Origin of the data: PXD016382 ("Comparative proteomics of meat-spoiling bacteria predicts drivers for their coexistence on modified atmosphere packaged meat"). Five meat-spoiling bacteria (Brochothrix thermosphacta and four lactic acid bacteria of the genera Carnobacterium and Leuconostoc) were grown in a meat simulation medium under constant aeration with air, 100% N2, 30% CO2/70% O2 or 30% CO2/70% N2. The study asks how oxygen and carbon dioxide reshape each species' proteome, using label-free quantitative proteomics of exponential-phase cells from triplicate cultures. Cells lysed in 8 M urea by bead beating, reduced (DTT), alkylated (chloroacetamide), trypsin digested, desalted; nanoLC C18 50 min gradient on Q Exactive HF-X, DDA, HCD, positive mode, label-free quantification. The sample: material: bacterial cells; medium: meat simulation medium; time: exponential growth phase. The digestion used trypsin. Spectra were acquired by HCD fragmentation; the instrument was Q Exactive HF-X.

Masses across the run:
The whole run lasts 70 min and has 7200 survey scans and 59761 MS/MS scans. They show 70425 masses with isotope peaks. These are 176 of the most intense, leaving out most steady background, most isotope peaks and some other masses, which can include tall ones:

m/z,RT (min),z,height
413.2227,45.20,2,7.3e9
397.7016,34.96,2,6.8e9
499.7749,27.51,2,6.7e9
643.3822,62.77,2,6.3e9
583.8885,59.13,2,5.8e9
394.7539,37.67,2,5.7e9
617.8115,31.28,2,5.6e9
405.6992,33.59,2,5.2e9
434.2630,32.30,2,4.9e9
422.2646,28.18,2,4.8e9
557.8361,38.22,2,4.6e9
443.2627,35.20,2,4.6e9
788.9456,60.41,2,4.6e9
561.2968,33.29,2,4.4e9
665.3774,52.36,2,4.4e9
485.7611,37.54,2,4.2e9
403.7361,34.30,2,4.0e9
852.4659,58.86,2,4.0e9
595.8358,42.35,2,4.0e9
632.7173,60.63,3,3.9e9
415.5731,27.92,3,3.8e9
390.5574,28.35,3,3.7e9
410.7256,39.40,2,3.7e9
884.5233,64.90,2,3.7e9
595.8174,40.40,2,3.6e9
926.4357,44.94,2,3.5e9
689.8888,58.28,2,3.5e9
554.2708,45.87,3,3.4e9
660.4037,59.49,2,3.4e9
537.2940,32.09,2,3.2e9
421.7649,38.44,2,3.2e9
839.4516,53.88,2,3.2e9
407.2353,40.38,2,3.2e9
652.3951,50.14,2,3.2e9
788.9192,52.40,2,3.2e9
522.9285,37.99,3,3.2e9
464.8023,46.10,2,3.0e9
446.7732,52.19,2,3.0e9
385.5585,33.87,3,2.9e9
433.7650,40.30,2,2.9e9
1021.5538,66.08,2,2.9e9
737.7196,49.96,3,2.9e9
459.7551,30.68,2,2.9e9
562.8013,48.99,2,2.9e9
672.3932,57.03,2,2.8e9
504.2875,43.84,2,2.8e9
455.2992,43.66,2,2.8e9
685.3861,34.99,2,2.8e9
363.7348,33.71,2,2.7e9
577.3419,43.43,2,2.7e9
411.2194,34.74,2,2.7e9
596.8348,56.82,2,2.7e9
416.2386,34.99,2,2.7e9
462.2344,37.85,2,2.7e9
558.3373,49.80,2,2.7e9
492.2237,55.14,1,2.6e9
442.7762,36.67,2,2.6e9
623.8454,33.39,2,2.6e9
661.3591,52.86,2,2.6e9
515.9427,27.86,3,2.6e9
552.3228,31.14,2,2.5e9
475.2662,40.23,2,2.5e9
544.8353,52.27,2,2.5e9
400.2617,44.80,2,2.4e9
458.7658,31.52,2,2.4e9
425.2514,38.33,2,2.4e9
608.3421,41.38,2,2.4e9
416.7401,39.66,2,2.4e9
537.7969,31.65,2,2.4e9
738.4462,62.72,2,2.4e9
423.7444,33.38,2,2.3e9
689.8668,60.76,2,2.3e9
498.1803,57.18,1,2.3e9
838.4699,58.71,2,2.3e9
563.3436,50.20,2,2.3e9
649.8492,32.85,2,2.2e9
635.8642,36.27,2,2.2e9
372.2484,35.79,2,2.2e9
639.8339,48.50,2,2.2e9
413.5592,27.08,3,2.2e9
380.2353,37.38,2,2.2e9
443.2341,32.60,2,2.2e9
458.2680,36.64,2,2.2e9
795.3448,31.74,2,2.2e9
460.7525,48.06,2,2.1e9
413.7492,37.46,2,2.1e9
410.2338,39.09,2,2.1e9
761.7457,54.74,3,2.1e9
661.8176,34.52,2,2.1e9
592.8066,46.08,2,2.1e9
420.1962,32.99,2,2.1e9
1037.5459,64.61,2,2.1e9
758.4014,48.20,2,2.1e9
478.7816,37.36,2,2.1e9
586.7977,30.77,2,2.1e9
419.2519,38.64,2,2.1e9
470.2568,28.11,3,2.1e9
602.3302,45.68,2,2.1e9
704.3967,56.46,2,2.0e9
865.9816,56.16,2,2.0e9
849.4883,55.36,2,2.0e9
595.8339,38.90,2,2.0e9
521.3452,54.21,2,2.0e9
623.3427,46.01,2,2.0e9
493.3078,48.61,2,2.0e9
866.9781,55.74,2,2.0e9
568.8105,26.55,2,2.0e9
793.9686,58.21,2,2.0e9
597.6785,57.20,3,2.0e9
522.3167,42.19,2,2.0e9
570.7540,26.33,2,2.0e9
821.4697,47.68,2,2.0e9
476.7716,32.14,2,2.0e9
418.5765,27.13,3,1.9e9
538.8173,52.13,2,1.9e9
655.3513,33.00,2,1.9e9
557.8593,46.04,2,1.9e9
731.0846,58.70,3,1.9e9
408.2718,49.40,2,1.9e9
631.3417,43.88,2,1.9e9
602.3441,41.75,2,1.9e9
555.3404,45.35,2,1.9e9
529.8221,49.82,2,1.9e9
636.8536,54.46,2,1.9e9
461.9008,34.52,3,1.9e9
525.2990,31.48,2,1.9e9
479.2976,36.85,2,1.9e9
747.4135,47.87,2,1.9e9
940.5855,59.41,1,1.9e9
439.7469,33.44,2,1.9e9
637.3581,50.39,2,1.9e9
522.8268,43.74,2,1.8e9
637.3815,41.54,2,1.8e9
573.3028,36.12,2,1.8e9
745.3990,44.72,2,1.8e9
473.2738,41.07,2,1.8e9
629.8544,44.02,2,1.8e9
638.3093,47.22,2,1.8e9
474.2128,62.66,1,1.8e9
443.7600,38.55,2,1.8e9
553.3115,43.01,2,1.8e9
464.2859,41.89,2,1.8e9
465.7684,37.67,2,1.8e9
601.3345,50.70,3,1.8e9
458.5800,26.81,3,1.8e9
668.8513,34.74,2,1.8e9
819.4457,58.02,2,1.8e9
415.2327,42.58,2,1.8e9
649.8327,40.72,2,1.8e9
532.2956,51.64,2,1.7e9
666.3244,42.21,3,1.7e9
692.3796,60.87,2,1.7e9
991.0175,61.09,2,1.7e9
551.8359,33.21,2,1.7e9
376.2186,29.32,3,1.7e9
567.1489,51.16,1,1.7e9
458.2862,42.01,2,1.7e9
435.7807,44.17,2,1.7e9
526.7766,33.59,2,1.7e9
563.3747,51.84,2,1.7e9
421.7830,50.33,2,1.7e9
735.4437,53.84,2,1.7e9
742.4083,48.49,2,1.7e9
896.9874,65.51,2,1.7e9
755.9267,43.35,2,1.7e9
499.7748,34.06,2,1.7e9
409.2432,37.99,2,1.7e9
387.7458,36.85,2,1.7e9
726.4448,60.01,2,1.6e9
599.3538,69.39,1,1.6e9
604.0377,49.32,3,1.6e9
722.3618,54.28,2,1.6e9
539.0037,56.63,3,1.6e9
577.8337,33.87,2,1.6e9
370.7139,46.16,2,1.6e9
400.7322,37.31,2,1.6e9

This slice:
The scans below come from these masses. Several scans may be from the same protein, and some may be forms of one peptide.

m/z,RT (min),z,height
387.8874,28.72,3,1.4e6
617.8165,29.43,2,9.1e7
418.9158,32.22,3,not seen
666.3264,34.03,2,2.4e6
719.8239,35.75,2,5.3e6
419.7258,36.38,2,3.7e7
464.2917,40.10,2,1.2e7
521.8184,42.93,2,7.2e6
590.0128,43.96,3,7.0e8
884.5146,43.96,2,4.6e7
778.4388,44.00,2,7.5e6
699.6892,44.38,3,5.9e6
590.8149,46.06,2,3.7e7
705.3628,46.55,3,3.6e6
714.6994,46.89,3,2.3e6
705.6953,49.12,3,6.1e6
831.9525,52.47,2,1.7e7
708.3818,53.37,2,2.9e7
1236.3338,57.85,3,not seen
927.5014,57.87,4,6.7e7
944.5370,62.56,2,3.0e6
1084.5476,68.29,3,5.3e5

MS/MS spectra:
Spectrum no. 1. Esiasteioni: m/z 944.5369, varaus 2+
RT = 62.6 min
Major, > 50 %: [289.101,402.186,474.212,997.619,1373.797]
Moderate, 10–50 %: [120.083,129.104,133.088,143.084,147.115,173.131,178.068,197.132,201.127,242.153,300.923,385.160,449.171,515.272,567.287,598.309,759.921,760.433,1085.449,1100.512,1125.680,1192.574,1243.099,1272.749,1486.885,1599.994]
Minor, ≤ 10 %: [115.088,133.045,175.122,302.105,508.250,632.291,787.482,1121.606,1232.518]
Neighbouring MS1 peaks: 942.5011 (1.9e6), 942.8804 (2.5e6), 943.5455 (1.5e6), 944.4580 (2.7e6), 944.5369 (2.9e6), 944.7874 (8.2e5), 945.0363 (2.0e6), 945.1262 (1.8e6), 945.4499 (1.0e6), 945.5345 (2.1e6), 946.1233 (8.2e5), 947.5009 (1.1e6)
Matched peaks:
| m/z | ion |
|---|---|
| 997.619 | y9 |
| 402.186 | b3 |
| 289.101 | b2 |
| 1373.797 | y12 |
| 1272.749 | y11 |
| 1125.680 | y10 |
| 120.083 | imm. F |
| 1486.885 | y13 |
| 515.272 | b4 |
| 242.153 | internal QL |
| 598.309 | b5-H2O |
| 385.160 | b3-NH3 |
| 175.122 | y1 |
| 133.045 | a1 |
| 787.482 | y7 |
Best candidate: C(cam)QLLTFQPLATEVLVR
Conf.: 99%

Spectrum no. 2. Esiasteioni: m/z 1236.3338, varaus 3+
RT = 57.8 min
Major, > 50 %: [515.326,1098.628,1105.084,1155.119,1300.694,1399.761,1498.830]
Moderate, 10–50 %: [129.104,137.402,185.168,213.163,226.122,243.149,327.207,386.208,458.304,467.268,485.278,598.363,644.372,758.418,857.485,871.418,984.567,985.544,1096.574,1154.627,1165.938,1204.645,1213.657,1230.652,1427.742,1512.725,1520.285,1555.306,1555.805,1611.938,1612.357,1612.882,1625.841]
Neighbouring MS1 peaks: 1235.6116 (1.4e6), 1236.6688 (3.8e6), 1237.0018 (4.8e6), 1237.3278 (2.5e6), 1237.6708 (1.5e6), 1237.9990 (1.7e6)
Matched peaks:
| m/z | ion |
|---|---|
| 1300.694 | y12 |
| 1399.761 | y13 |
| 515.326 | y5 |
| 1098.628 | y10 |
| 1498.830 | y14 |
| 1105.084 | b20++ |
| 485.278 | b5 |
| 1555.805 | y28++ 13C |
| 758.418 | y7 |
| 985.544 | y9 |
| 1230.652 | p-NH3+++ |
| 243.149 | internal NK |
| 1213.657 | y11 |
| 129.104 | y1-H2O |
| 1096.574 | b20-NH3++ |
| 857.485 | y8 |
| 458.304 | y4 |
| 213.163 | b2 |
| 185.168 | a2 |
| 598.363 | b6 |
| 467.268 | b5-H2O |
| 644.372 | y6 |
| 1512.725 | b14 |
| 1555.306 | y28++ |
| 386.208 | internal LNSA |
| 327.207 | b3 |
Best candidate: VLNSAIANAEHNYDLDINKLVVSDIQVNEGPTLK
Conf.: 90%

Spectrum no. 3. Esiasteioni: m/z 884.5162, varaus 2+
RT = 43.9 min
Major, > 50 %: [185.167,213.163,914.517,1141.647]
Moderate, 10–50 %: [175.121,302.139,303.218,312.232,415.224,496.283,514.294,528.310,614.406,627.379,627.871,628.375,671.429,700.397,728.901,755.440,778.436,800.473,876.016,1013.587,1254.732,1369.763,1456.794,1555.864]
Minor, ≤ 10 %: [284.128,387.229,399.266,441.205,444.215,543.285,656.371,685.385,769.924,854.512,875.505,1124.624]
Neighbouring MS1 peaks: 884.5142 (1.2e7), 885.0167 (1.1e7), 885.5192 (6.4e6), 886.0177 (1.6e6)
Matched peaks:
| m/z | ion |
|---|---|
| 213.163 | b2 |
| 914.517 | y8 |
| 1141.647 | y10 |
| 185.167 | a2 |
| 1013.587 | y9 |
| 778.436 | y14++ |
| 671.429 | y6 |
| 514.294 | b5 |
| 175.121 | y1 |
| 1456.794 | y13 |
| 728.901 | y13++ |
| 312.232 | b3 |
| 1254.732 | y11 |
| 302.139 | internal VSD |
| 800.473 | y7 |
| 628.375 | y11++ 13C |
| 1369.763 | y12 |
| 627.871 | y11++ |
| 627.379 | b6 |
| 303.218 | y2 |
| 1555.864 | y14 |
| 614.406 | y5 |
| 755.440 | b7 |
| 496.283 | b5-H2O |
| 415.224 | internal VSDI |
| 1124.624 | y10-NH3 |
| 854.512 | b8 |
| 685.385 | y12++ |
| 284.128 | internal EGP |
| 399.266 | b4 |
| 875.505 | p-H2O++ |
| 444.215 | internal SDIQ |
| 769.924 | y14-NH3++ |
Best candidate: LVVSDIQVNEGPTLKR
Conf.: 99%

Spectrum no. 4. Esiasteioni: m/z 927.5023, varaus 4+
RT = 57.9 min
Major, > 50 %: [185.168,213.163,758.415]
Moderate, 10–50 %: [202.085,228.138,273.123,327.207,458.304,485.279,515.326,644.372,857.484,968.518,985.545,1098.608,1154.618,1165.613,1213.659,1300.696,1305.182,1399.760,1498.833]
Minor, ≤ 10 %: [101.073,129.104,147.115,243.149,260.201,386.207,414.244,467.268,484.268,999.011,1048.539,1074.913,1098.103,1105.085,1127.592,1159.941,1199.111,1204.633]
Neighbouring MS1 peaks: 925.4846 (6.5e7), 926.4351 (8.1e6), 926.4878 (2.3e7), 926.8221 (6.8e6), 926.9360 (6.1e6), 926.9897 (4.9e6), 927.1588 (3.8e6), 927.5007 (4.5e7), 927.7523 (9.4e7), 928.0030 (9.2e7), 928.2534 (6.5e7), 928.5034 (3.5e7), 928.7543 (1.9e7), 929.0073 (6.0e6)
The same neutral mass as scan 2, in a different charge state and at about the same time. Recurring here: scan 2's y6, y7, y8, y9, y11, y12, y13 and y14.
Matched peaks:
| m/z | ion |
|---|---|
| 185.168 | a2 |
| 213.163 | b2 |
| 758.415 | y7 |
| 857.484 | y8 |
| 985.545 | y9 |
| 515.326 | y5 |
| 1300.696 | y12 |
| 1399.760 | y13 |
| 458.304 | y4 |
| 327.207 | b3 |
| 485.279 | b5 |
| 1305.182 | b24++ |
| 1165.613 | y32+++ |
| 644.372 | y6 |
| 202.085 | internal NS |
| 273.123 | internal NSA |
| 968.518 | y9-NH3 |
| 1498.833 | y14 |
| 1154.618 | b21++ |
| 228.138 | internal LN |
| 1213.659 | y11 |
| 1048.539 | b19++ |
| 129.104 | y1-H2O |
| 147.115 | y1 |
| 386.207 | internal LNSA |
| 467.268 | b5-H2O |
| 243.149 | internal NK |
| 101.073 | imm. Q |
| 414.244 | b4 |
| 1074.913 | y29+++ |
| 260.201 | y2 |
| 1105.085 | b20++ |
| 1127.592 | y31+++ |
| 484.268 | y9-H2O++ |
Best candidate: VLNSAIANAEHNYDLDINKLVVSDIQVNEGPTLK
Conf.: 99%

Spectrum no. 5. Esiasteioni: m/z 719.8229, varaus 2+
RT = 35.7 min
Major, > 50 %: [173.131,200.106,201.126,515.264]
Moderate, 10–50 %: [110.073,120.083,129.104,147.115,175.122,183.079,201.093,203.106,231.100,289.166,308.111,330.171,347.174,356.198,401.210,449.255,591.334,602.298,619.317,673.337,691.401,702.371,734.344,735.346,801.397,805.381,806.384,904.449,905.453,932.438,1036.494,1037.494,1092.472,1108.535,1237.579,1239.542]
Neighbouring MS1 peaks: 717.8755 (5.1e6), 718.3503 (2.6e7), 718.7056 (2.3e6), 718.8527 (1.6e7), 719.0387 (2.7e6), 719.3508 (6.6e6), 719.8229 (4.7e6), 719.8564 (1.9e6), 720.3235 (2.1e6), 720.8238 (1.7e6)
Matched peaks:
| m/z | ion |
|---|---|
| 200.106 | b2 |
| 515.264 | y4 |
| 673.337 | y6 |
| 602.298 | y5 |
| 1239.542 | y10 |
| 932.438 | y8 |
| 801.397 | y7 |
| 1092.472 | y9 |
| 183.079 | b2-NH3 |
| 347.174 | b3 |
| 120.083 | imm. F |
| 175.122 | y1 |
| 289.166 | y2 |
Best candidate: AQFC(cam)MQASPENR
Conf.: 99%
Probably co-isolated: TVEAMVADGNTEAK (2+, m/z 718.35): y1 147.115, b2 201.126, b3 330.171, b4 401.210, y6 619.317, y7 734.344, y8 805.381, y9 904.449

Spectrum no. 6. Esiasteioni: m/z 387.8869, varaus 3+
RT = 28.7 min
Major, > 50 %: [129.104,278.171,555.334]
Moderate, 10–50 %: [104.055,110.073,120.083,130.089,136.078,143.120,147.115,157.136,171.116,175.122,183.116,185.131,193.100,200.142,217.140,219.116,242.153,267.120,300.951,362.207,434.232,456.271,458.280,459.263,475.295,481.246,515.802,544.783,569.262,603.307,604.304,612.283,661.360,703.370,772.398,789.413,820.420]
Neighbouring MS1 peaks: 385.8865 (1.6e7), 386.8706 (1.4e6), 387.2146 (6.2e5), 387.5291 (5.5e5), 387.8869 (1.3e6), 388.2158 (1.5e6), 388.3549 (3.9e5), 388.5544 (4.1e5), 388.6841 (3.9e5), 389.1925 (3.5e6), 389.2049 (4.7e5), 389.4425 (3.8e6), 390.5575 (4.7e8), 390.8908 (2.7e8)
Matched peaks:
| m/z | ion |
|---|---|
| 129.104 | y1-H2O |
| 104.055 | imm. M |
| 459.263 | y8++ |
| 147.115 | y1 |
| 217.140 | a2 |
| 475.295 | y4 |
| 362.207 | y3 |
| 130.089 | y1-NH3 |
| 789.413 | y7 |
| 772.398 | y7-NH3 |
| 515.802 | y9++ |
| 661.360 | y6 |
Best candidate: MLKQDALNTK
Conf.: 99%

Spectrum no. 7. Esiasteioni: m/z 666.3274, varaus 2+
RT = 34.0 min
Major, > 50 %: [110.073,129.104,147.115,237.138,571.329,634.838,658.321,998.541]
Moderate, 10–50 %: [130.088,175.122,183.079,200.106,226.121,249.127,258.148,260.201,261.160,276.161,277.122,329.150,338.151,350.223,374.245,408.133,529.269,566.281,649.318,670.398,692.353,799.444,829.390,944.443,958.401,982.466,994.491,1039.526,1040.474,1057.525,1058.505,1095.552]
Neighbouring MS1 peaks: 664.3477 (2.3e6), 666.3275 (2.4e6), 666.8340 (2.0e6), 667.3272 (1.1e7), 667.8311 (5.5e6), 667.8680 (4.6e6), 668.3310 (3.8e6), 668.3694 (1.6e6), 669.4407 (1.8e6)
Matched peaks:
| m/z | ion |
|---|---|
| 129.104 | y1-H2O |
| 147.115 | y1 |
| 110.073 | imm. H |
| 566.281 | y9++ |
| 261.160 | y2 |
| 130.088 | y1-NH3 |
| 958.401 | b8 |
| 338.151 | b3 |
| 994.491 | y8 |
| 183.079 | b2-H2O |
| 374.245 | y3 |
Best candidate: AEHNYDLDINK
Conf.: 99%

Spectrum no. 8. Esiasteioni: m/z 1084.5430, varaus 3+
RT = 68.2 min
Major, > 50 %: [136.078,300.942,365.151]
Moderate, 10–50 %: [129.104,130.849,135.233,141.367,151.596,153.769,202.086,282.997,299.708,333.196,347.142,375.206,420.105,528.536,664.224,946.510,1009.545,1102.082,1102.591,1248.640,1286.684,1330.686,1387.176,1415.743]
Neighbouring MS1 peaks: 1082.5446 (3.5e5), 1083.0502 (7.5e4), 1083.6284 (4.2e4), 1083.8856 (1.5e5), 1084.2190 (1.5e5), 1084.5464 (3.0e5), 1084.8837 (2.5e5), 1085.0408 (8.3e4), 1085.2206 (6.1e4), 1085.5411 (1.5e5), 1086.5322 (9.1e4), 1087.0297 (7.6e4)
Matched peaks:
| m/z | ion |
|---|---|
| 136.078 | imm. Y |
| 365.151 | b3 |
| 1415.743 | y13 |
| 1102.591 | y20++ 13C |
| 347.142 | b3-H2O |
| 202.086 | b2 |
| 333.196 | y2 |
| 946.510 | y8 |
| 1387.176 | y24++ |
| 1102.082 | y20++ |
| 129.104 | y1-H2O |
Best candidate: NSYIN(deam)YYEWALSMAKPGAMIVADNTLWK picked at isotope +1
Conf.: 80%
Other candidates: NSYINYYEWALSMAKPGAMIVADNTLWK picked at isotope +2 (10%)
The 1 Da shift has two readings: isotope or deamidation.

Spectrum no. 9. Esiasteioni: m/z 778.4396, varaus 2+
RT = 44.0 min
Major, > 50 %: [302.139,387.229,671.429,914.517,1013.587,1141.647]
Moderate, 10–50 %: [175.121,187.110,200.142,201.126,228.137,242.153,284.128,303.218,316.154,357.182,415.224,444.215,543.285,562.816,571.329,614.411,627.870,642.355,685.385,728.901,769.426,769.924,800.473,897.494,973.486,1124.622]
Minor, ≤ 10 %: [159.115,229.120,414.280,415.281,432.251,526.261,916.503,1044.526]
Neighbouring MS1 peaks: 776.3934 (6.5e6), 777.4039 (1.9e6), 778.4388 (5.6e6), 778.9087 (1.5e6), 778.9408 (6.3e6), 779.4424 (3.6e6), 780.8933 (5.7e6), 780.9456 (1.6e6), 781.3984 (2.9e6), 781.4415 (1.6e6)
Relative to scan 3, this peptide measures about 212.15 Da lighter. The peaks in common include that scan's y6, y7, y8, y9, y10, y11++, y12++ and y13++. Shifted by that mass: that scan's b4 to 187.110 (b2 here), b5 to 302.139 (b3 here), b6 to 415.224 (b4 here), b7 to 543.285 (b5 here), b8 to 642.355 (b6 here).
Matched peaks:
| m/z | ion |
|---|---|
| 302.139 | b3 |
| 914.517 | y8 |
| 1013.587 | y9 |
| 671.429 | y6 |
| 1141.647 | y10 |
| 387.229 | a4 |
| 175.121 | y1 |
| 543.285 | b5 |
| 284.128 | b3-H2O |
| 415.224 | b4 |
| 627.870 | y11++ |
| 800.473 | y7 |
| 769.924 | p-NH3++ |
| 728.901 | y13++ |
| 201.126 | internal DI-CO |
| 200.142 | internal QV-CO |
| 242.153 | internal IQ |
| 228.137 | internal QV |
| 444.215 | internal SDIQ |
| 614.411 | y5 |
| 303.218 | y2 |
| 562.816 | y10-NH3++ |
| 571.329 | y10++ |
| 685.385 | y12++ |
| 1124.622 | y10-NH3 |
| 642.355 | b6 |
| 316.154 | internal SDI |
| 357.182 | internal DIQ |
| 897.494 | y8-NH3 |
| 769.426 | p-H2O++ |
| 187.110 | b2 |
| 229.120 | internal DI |
| 159.115 | a2 |
| 526.261 | b5-NH3 |
Best candidate: VSDIQVNEGPTLKR
Conf.: 99%

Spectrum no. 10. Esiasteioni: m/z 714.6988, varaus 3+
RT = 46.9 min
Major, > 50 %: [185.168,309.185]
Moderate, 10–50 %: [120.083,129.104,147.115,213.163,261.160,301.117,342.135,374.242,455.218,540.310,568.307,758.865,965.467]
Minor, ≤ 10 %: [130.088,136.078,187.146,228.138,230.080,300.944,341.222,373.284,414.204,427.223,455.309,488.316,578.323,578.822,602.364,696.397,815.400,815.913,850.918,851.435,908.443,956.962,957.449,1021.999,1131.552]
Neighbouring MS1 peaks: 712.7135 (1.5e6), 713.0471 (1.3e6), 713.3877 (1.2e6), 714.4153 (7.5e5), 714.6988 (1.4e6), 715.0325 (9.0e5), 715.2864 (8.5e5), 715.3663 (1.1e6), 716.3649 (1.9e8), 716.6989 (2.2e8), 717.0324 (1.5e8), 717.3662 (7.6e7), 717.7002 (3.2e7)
Relative to scan 7, this peptide measures about 810.43 Da heavier. The peaks in common include scan 7's y1, y2 and y3.
Matched peaks:
| m/z | ion |
|---|---|
| 185.168 | a2 |
| 213.163 | b2 |
| 965.467 | y17++ |
| 261.160 | y2 |
| 758.865 | y13++ |
| 129.104 | y1-H2O |
| 301.117 | internal NS(fo)A |
| 147.115 | y1 |
| 374.242 | y3 |
| 815.400 | y14++ |
| 908.443 | y16++ |
| 136.078 | imm. Y |
| 956.962 | y17-NH3++ |
| 602.364 | y5 |
| 1131.552 | y9 |
| 130.088 | y1-NH3 |
| 1021.999 | y18++ |
| 414.204 | internal LNS(fo)A |
| 850.918 | y15++ |
Best candidate: VLNS(fo)AIANAEHNYDLDINK
Conf.: 90%

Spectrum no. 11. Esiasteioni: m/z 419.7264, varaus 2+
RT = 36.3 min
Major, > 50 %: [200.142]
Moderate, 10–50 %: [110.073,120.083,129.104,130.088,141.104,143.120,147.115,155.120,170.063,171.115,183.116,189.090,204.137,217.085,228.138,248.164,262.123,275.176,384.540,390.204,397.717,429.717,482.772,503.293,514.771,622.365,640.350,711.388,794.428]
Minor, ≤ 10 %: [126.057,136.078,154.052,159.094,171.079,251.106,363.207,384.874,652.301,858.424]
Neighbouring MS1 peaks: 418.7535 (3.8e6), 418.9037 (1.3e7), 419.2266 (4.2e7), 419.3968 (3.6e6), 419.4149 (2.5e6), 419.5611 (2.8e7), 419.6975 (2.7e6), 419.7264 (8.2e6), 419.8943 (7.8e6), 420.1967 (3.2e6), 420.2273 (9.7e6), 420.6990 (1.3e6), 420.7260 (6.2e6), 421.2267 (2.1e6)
Matched peaks:
| m/z | ion |
|---|---|
| 189.090 | a2 |
| 147.115 | y1 |
| 622.365 | y5 |
| 120.083 | imm. F |
| 130.088 | y1-NH3 |
| 217.085 | b2 |
| 248.164 | y2 |
Best candidate: SEFNLTK
Conf.: 90%

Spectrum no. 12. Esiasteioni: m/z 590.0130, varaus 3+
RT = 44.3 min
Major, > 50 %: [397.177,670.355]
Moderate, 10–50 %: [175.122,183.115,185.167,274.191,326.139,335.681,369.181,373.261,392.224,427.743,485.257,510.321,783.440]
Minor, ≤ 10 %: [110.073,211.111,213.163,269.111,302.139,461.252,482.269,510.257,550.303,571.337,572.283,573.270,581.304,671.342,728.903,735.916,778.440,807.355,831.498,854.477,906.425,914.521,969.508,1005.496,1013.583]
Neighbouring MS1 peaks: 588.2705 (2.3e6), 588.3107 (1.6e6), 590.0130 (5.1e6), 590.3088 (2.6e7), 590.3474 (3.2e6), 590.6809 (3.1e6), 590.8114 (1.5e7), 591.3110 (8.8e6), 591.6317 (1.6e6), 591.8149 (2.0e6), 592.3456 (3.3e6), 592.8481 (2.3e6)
The same neutral mass as scan 3, at another charge and at about the same time. Shared peaks include scan 3's b2, y1, y8, y9, y13++ and y14++.
Matched peaks:
| m/z | ion |
|---|---|
| 175.122 | y1 |
| 185.167 | a2 |
| 392.224 | y7-NH3++ |
| 213.163 | b2 |
| 778.440 | y14++ |
| 728.903 | y13++ |
| 914.521 | y8 |
| 302.139 | internal VSD |
| 1013.583 | y9 |
Best candidate: LVVSDIQVNEGPTLKR
Conf.: 90%

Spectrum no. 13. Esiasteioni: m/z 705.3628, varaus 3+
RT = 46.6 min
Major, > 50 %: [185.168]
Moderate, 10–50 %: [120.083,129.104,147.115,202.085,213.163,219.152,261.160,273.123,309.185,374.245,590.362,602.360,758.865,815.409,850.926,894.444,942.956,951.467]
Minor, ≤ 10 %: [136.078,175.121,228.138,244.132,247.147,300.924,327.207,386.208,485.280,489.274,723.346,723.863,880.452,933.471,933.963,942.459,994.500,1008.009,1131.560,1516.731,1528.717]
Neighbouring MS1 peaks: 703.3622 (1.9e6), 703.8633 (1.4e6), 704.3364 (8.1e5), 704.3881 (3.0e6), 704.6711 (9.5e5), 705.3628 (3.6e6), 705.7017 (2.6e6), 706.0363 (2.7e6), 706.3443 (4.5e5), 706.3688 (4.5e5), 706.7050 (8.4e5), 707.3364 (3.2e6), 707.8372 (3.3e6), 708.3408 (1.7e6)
Against scan 10, the neutral mass is about 28.01 Da lighter. Recurring here: scan 10's y1, y2, y3, y5, y9, y13++, y14++ and y15++. Shifted by that mass, divided by the ion's charge: scan 10's y16++ to 894.444, y17++ to 951.467, y18++ to 1008.009.
Matched peaks:
| m/z | ion |
|---|---|
| 185.168 | a2 |
| 213.163 | b2 |
| 951.467 | y17++ |
| 758.865 | y13++ |
| 815.409 | y14++ |
| 261.160 | y2 |
| 894.444 | y16++ |
| 850.926 | y15++ |
| 273.123 | internal NSA |
| 129.104 | y1-H2O |
| 202.085 | internal NS |
| 942.956 | y17-NH3++ |
| 374.245 | y3 |
| 602.360 | y5 |
| 147.115 | y1 |
| 1131.560 | y9 |
| 327.207 | b3 |
| 489.274 | y4 |
| 136.078 | imm. Y |
| 723.346 | y12++ |
| 1008.009 | y18++ |
| 228.138 | internal LN |
| 994.500 | y8 |
| 386.208 | internal LNSA |
| 942.459 | y17-H2O++ |
| 244.132 | y2-NH3 |
| 1516.731 | y13 |
| 880.452 | y7 |
| 485.280 | b5 |
Best candidate: VLNSAIANAEHNYDLDINK
Conf.: 99%

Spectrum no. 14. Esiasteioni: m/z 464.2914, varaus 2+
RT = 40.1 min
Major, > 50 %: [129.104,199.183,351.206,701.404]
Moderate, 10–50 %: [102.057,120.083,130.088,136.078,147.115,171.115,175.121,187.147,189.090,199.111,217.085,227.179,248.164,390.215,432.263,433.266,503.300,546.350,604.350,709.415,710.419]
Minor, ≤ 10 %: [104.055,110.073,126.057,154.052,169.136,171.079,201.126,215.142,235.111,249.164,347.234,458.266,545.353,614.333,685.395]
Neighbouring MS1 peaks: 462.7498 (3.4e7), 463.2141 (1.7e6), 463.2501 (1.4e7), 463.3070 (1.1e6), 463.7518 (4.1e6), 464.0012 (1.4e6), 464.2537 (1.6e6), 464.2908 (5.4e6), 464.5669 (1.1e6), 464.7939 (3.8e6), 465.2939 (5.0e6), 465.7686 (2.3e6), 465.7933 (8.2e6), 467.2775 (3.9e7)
Matched peaks:
| m/z | ion |
|---|---|
| 351.206 | y6++ |
| 701.404 | y6 |
| 199.183 | a2 |
| 604.350 | y5 |
| 503.300 | y4 |
| 187.147 | internal TI-CO |
| 227.179 | b2 |
| 199.111 | internal PT |
| 171.115 | internal PT-CO |
| 175.121 | y1 |
| 390.215 | y3 |
| 215.142 | internal TI |
Best candidate: LLPTIQSR
Conf.: 99%

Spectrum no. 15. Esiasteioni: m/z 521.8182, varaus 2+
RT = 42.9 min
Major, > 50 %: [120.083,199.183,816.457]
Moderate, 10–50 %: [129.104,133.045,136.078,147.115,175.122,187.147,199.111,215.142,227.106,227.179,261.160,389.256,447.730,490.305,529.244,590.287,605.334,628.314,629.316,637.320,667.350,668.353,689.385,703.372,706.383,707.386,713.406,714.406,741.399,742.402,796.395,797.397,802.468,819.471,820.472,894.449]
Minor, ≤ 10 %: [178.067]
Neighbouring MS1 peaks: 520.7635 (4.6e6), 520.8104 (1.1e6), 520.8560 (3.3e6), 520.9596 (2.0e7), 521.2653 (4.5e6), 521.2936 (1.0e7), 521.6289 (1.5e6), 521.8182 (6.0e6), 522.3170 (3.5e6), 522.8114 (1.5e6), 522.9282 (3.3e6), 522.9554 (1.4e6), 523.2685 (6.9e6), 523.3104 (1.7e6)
Matched peaks:
| m/z | ion |
|---|---|
| 199.183 | a2 |
| 816.457 | y7 |
| 227.179 | b2 |
| 129.104 | y1-H2O |
| 703.372 | y6 |
| 590.287 | y5 |
| 147.115 | y1 |
Best candidate: IIIIDQAEK
Conf.: 99%
Probably co-isolated: ERNEVLLTDTTLR (3+, m/z 520.63): y1 175.122, y3 389.256, y4 490.305, b4 529.244, y5 605.334, b5 628.314, y6 706.383, b6 741.399, y7 819.471

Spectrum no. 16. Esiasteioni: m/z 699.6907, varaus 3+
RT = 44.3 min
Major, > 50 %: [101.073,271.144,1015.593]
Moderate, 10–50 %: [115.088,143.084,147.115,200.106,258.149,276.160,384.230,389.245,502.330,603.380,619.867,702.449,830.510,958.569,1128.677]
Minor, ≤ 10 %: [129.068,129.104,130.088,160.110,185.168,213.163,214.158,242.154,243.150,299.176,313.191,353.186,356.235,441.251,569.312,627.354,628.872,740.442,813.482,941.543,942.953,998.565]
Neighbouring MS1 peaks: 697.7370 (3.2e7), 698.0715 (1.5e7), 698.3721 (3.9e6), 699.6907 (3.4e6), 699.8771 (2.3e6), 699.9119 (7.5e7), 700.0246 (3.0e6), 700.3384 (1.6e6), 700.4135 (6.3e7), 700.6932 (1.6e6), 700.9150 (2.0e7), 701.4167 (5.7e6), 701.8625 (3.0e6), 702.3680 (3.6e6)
Matched peaks: -
Best candidate: unidentified

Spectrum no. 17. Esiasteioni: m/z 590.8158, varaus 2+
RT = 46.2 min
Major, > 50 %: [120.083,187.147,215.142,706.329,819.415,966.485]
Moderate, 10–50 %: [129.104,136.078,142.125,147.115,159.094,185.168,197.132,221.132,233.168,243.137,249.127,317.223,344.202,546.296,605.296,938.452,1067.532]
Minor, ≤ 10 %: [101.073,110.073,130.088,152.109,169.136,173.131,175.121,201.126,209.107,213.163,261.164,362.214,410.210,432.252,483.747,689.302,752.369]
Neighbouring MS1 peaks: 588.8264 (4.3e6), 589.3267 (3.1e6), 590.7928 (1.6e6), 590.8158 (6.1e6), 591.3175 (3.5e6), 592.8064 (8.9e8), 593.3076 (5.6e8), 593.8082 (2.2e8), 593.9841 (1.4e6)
Matched peaks:
| m/z | ion |
|---|---|
| 706.329 | y6 |
| 120.083 | imm. F |
| 966.485 | y8 |
| 187.147 | a2 |
| 819.415 | y7 |
| 215.142 | b2 |
| 233.168 | internal FI-CO |
| 1067.532 | y9 |
| 344.202 | b3-H2O |
| 197.132 | b2-H2O |
| 221.132 | internal TF-CO |
| 317.223 | y3 |
| 546.296 | y5 |
| 129.104 | y1-H2O |
| 147.115 | y1 |
| 249.127 | internal TF |
| 261.164 | internal FI |
| 432.252 | y4 |
| 689.302 | y6-NH3 |
| 362.214 | b3 |
| 483.747 | y8++ |
| 130.088 | y1-NH3 |
| 410.210 | y7++ |
Best candidate: ITFIC(cam)NDGLK
Conf.: 99%

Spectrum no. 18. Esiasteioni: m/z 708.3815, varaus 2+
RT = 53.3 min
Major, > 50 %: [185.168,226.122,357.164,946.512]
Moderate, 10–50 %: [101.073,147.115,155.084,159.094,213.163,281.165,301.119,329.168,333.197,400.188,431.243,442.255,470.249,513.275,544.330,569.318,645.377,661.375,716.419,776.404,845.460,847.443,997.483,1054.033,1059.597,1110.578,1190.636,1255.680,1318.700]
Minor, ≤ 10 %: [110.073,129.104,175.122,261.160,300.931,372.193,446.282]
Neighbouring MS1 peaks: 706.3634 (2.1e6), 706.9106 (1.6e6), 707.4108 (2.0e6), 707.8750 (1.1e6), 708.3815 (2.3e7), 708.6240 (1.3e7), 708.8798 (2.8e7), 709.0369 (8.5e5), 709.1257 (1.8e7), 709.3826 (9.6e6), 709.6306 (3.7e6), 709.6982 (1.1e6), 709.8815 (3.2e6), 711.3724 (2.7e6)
Matched peaks:
| m/z | ion |
|---|---|
| 226.122 | b3 |
| 357.164 | b4 |
| 946.512 | y8 |
| 185.168 | internal IV-CO |
| 847.443 | y7 |
| 470.249 | b5 |
| 155.084 | b2 |
| 1059.597 | y9 |
| 333.197 | y2 |
| 329.168 | a4 |
| 301.119 | internal ADN |
| 442.255 | a5 |
| 213.163 | internal IV |
| 400.188 | internal VADN |
| 159.094 | imm. W |
| 147.115 | y1 |
| 1190.636 | y10 |
| 661.375 | y5 |
| 1318.700 | y12 |
| 776.404 | y6 |
| 569.318 | b6 |
| 129.104 | y1-H2O |
| 446.282 | y3 |
Best candidate: PGAMIVADNTLWK
Conf.: 99%

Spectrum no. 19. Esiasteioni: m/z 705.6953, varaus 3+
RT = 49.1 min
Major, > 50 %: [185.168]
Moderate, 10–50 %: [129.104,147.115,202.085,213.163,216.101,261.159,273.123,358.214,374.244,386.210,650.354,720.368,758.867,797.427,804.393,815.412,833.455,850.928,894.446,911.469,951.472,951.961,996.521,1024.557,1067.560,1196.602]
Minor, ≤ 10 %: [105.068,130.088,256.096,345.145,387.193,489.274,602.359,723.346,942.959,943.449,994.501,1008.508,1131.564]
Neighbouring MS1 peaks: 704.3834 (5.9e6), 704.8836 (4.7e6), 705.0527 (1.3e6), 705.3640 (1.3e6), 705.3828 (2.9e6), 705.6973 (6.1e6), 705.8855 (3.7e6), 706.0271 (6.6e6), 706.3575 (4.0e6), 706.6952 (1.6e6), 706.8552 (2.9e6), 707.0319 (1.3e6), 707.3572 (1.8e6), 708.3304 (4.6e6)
Against scan 13, the neutral mass is about 1.00 Da heavier. Recurring here: that scan's y5, y8, y9, y12++, y13++, y14++, y15++ and y16++. Shifted by that mass, divided by the ion's charge: scan 13's y17++ to 951.961, y18++ to 1008.508.
Matched peaks:
| m/z | ion |
|---|---|
| 185.168 | a2 |
| 951.961 | y17++ |
| 213.163 | b2 |
| 261.159 | y2 |
| 129.104 | y1-H2O |
| 758.867 | y13++ |
| 815.412 | y14++ |
| 147.115 | y1 |
| 894.446 | y16++ |
| 374.244 | y3 |
| 850.928 | y15++ |
| 602.359 | y5 |
| 943.449 | y17-NH3++ |
| 723.346 | y12++ |
| 1131.564 | y9 |
| 1008.508 | y18++ |
| 489.274 | y4 |
| 994.501 | y8 |
| 942.959 | y17-H2O++ |
| 387.193 | internal LN(deam)SA |
| 130.088 | y1-NH3 |
Best candidate: VLN(deam)SAIANAEHNYDLDINK
Conf.: 98%

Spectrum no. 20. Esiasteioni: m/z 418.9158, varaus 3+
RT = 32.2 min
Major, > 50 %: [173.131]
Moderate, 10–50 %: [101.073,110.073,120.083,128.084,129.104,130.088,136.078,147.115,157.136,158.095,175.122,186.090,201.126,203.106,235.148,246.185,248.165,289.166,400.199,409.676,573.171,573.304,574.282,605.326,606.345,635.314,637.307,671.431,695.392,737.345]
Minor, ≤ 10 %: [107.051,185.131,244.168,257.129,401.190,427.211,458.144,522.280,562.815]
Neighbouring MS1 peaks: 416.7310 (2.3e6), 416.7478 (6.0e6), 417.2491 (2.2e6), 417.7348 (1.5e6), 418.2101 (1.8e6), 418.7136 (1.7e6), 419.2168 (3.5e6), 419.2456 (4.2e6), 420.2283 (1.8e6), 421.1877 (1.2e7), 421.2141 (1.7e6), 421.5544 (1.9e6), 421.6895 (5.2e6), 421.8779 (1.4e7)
Matched peaks:
| m/z | ion |
|---|---|
| 175.122 | y1 |
| 158.095 | y1-NH3 |
| 671.431 | y6 |
| 562.815 | y10-NH3++ |
Best candidate: IQVNEGPTLKR
Conf.: 25%
Other candidates: other (75%)

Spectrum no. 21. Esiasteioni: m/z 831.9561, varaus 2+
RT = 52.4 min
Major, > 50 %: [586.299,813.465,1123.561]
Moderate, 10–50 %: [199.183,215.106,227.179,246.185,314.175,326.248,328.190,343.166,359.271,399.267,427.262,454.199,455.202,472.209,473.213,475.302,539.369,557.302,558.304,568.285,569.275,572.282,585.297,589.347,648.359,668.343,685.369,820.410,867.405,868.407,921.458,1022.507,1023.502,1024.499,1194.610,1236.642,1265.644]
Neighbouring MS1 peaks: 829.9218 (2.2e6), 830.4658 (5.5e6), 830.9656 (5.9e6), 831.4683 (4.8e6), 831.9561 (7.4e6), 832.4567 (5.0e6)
Matched peaks:
| m/z | ion |
|---|---|
| 1123.561 | y11 |
| 314.175 | b3 |
| 1236.642 | y12 |
| 427.262 | b4 |
| 1022.507 | y10 |
| 820.410 | y8 |
| 648.359 | y6 |
| 921.458 | y9 |
| 328.190 | internal DVI |
| 326.248 | internal VII |
| 399.267 | a4 |
| 215.106 | b2 |
Best candidate: VDVIITTTGDGMTLAR
Conf.: 99%

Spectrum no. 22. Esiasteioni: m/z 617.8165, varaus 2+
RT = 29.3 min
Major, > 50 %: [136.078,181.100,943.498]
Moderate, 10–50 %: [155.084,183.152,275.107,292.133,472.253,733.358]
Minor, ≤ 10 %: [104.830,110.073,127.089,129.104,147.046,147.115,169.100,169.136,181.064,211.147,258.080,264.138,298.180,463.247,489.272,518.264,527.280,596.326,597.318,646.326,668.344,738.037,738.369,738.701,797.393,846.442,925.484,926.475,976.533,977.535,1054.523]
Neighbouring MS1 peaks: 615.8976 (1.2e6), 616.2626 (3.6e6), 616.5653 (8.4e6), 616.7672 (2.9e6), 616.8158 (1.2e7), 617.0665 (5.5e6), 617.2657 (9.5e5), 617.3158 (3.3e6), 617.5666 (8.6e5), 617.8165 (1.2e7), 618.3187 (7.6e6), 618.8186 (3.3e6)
Matched peaks:
| m/z | ion |
|---|---|
| 943.498 | y9 |
| 136.078 | imm. Y |
| 292.133 | b2 |
| 472.253 | y9++ |
| 733.358 | y7 |
| 275.107 | b2-NH3 |
| 183.152 | internal PL-CO |
| 518.264 | y5 |
| 211.147 | internal PL |
| 846.442 | y8 |
| 926.475 | y9-NH3 |
| 527.280 | y10-H2O++ |
| 129.104 | y1-H2O |
| 264.138 | a2 |
| 925.484 | y9-H2O |
| 646.326 | y6 |
| 463.247 | y9-H2O++ |
| 147.115 | y1 |
| 1054.523 | y10-NH3 |
| 298.180 | internal PLS |
Best candidate: YQPLSQGNAEK
Conf.: 99%

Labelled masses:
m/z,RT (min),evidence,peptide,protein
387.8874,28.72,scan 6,MLKQDALNTK,holB
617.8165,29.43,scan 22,YQPLSQGNAEK,Methyltransferase (A0A291KD83)
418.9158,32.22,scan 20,IQVNEGPTLKR (only a guess),"rplV, if the peptide is right"
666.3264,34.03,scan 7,AEHNYDLDINK,rplV
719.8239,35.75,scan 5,AQFC(cam)MQASPENR,holB
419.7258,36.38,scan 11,SEFNLTK,Methyltransferase (A0A291KD83)
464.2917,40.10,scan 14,LLPTIQSR,holB
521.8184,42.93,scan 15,IIIIDQAEK,holB
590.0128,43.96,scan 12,LVVSDIQVNEGPTLKR,rplV
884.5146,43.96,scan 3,LVVSDIQVNEGPTLKR,rplV
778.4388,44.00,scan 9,VSDIQVNEGPTLKR,rplV
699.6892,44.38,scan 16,unknown,-
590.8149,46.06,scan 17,ITFIC(cam)NDGLK,Methyltransferase (A0A291KD83)
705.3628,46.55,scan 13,VLNSAIANAEHNYDLDINK,rplV
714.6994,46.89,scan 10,VLNS(fo)AIANAEHNYDLDINK,rplV
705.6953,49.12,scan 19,VLN(deam)SAIANAEHNYDLDINK,rplV
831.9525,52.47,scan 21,VDVIITTTGDGMTLAR,Methyltransferase (A0A291KD83)
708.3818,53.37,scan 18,PGAMIVADNTLWK,Methyltransferase (A0A291KD83)
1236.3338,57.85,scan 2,VLNSAIANAEHNYDLDINKLVVSDIQVNEGPTLK,rplV
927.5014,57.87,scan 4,VLNSAIANAEHNYDLDINKLVVSDIQVNEGPTLK,rplV
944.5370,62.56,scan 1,C(cam)QLLTFQPLATEVLVR,holB
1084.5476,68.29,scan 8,NSYIN(deam)YYEWALSMAKPGAMIVADNTLWK picked at isotope +1 (uncertain),Methyltransferase (A0A291KD83)

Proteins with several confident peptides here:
- Scans 1, 5, 6, 14 and 15: 5 peptides of DNA polymerase III clamp loader delta' subunit (holB, A0A2X0Q3U7). These scans cover residues 51-62, 114-122, 154-177 and 283-292 of its 332 residues.
- Scans 2, 3, 4, 7, 9, 10, 12, 13 and 19: 5 peptides of Large ribosomal subunit protein uL22 (rplV, A0A1D2LCI4). These scans cover residues 54-88 of its 114 residues. Scan 20 may belong here too.
- Scans 8, 11, 17, 18, 21 and 22: 6 peptides of Methyltransferase (CNY62_01220, A0A291KD83). These scans cover residues 5-11, 95-105, 112-121, 143-170 and 199-214 of its 216 residues.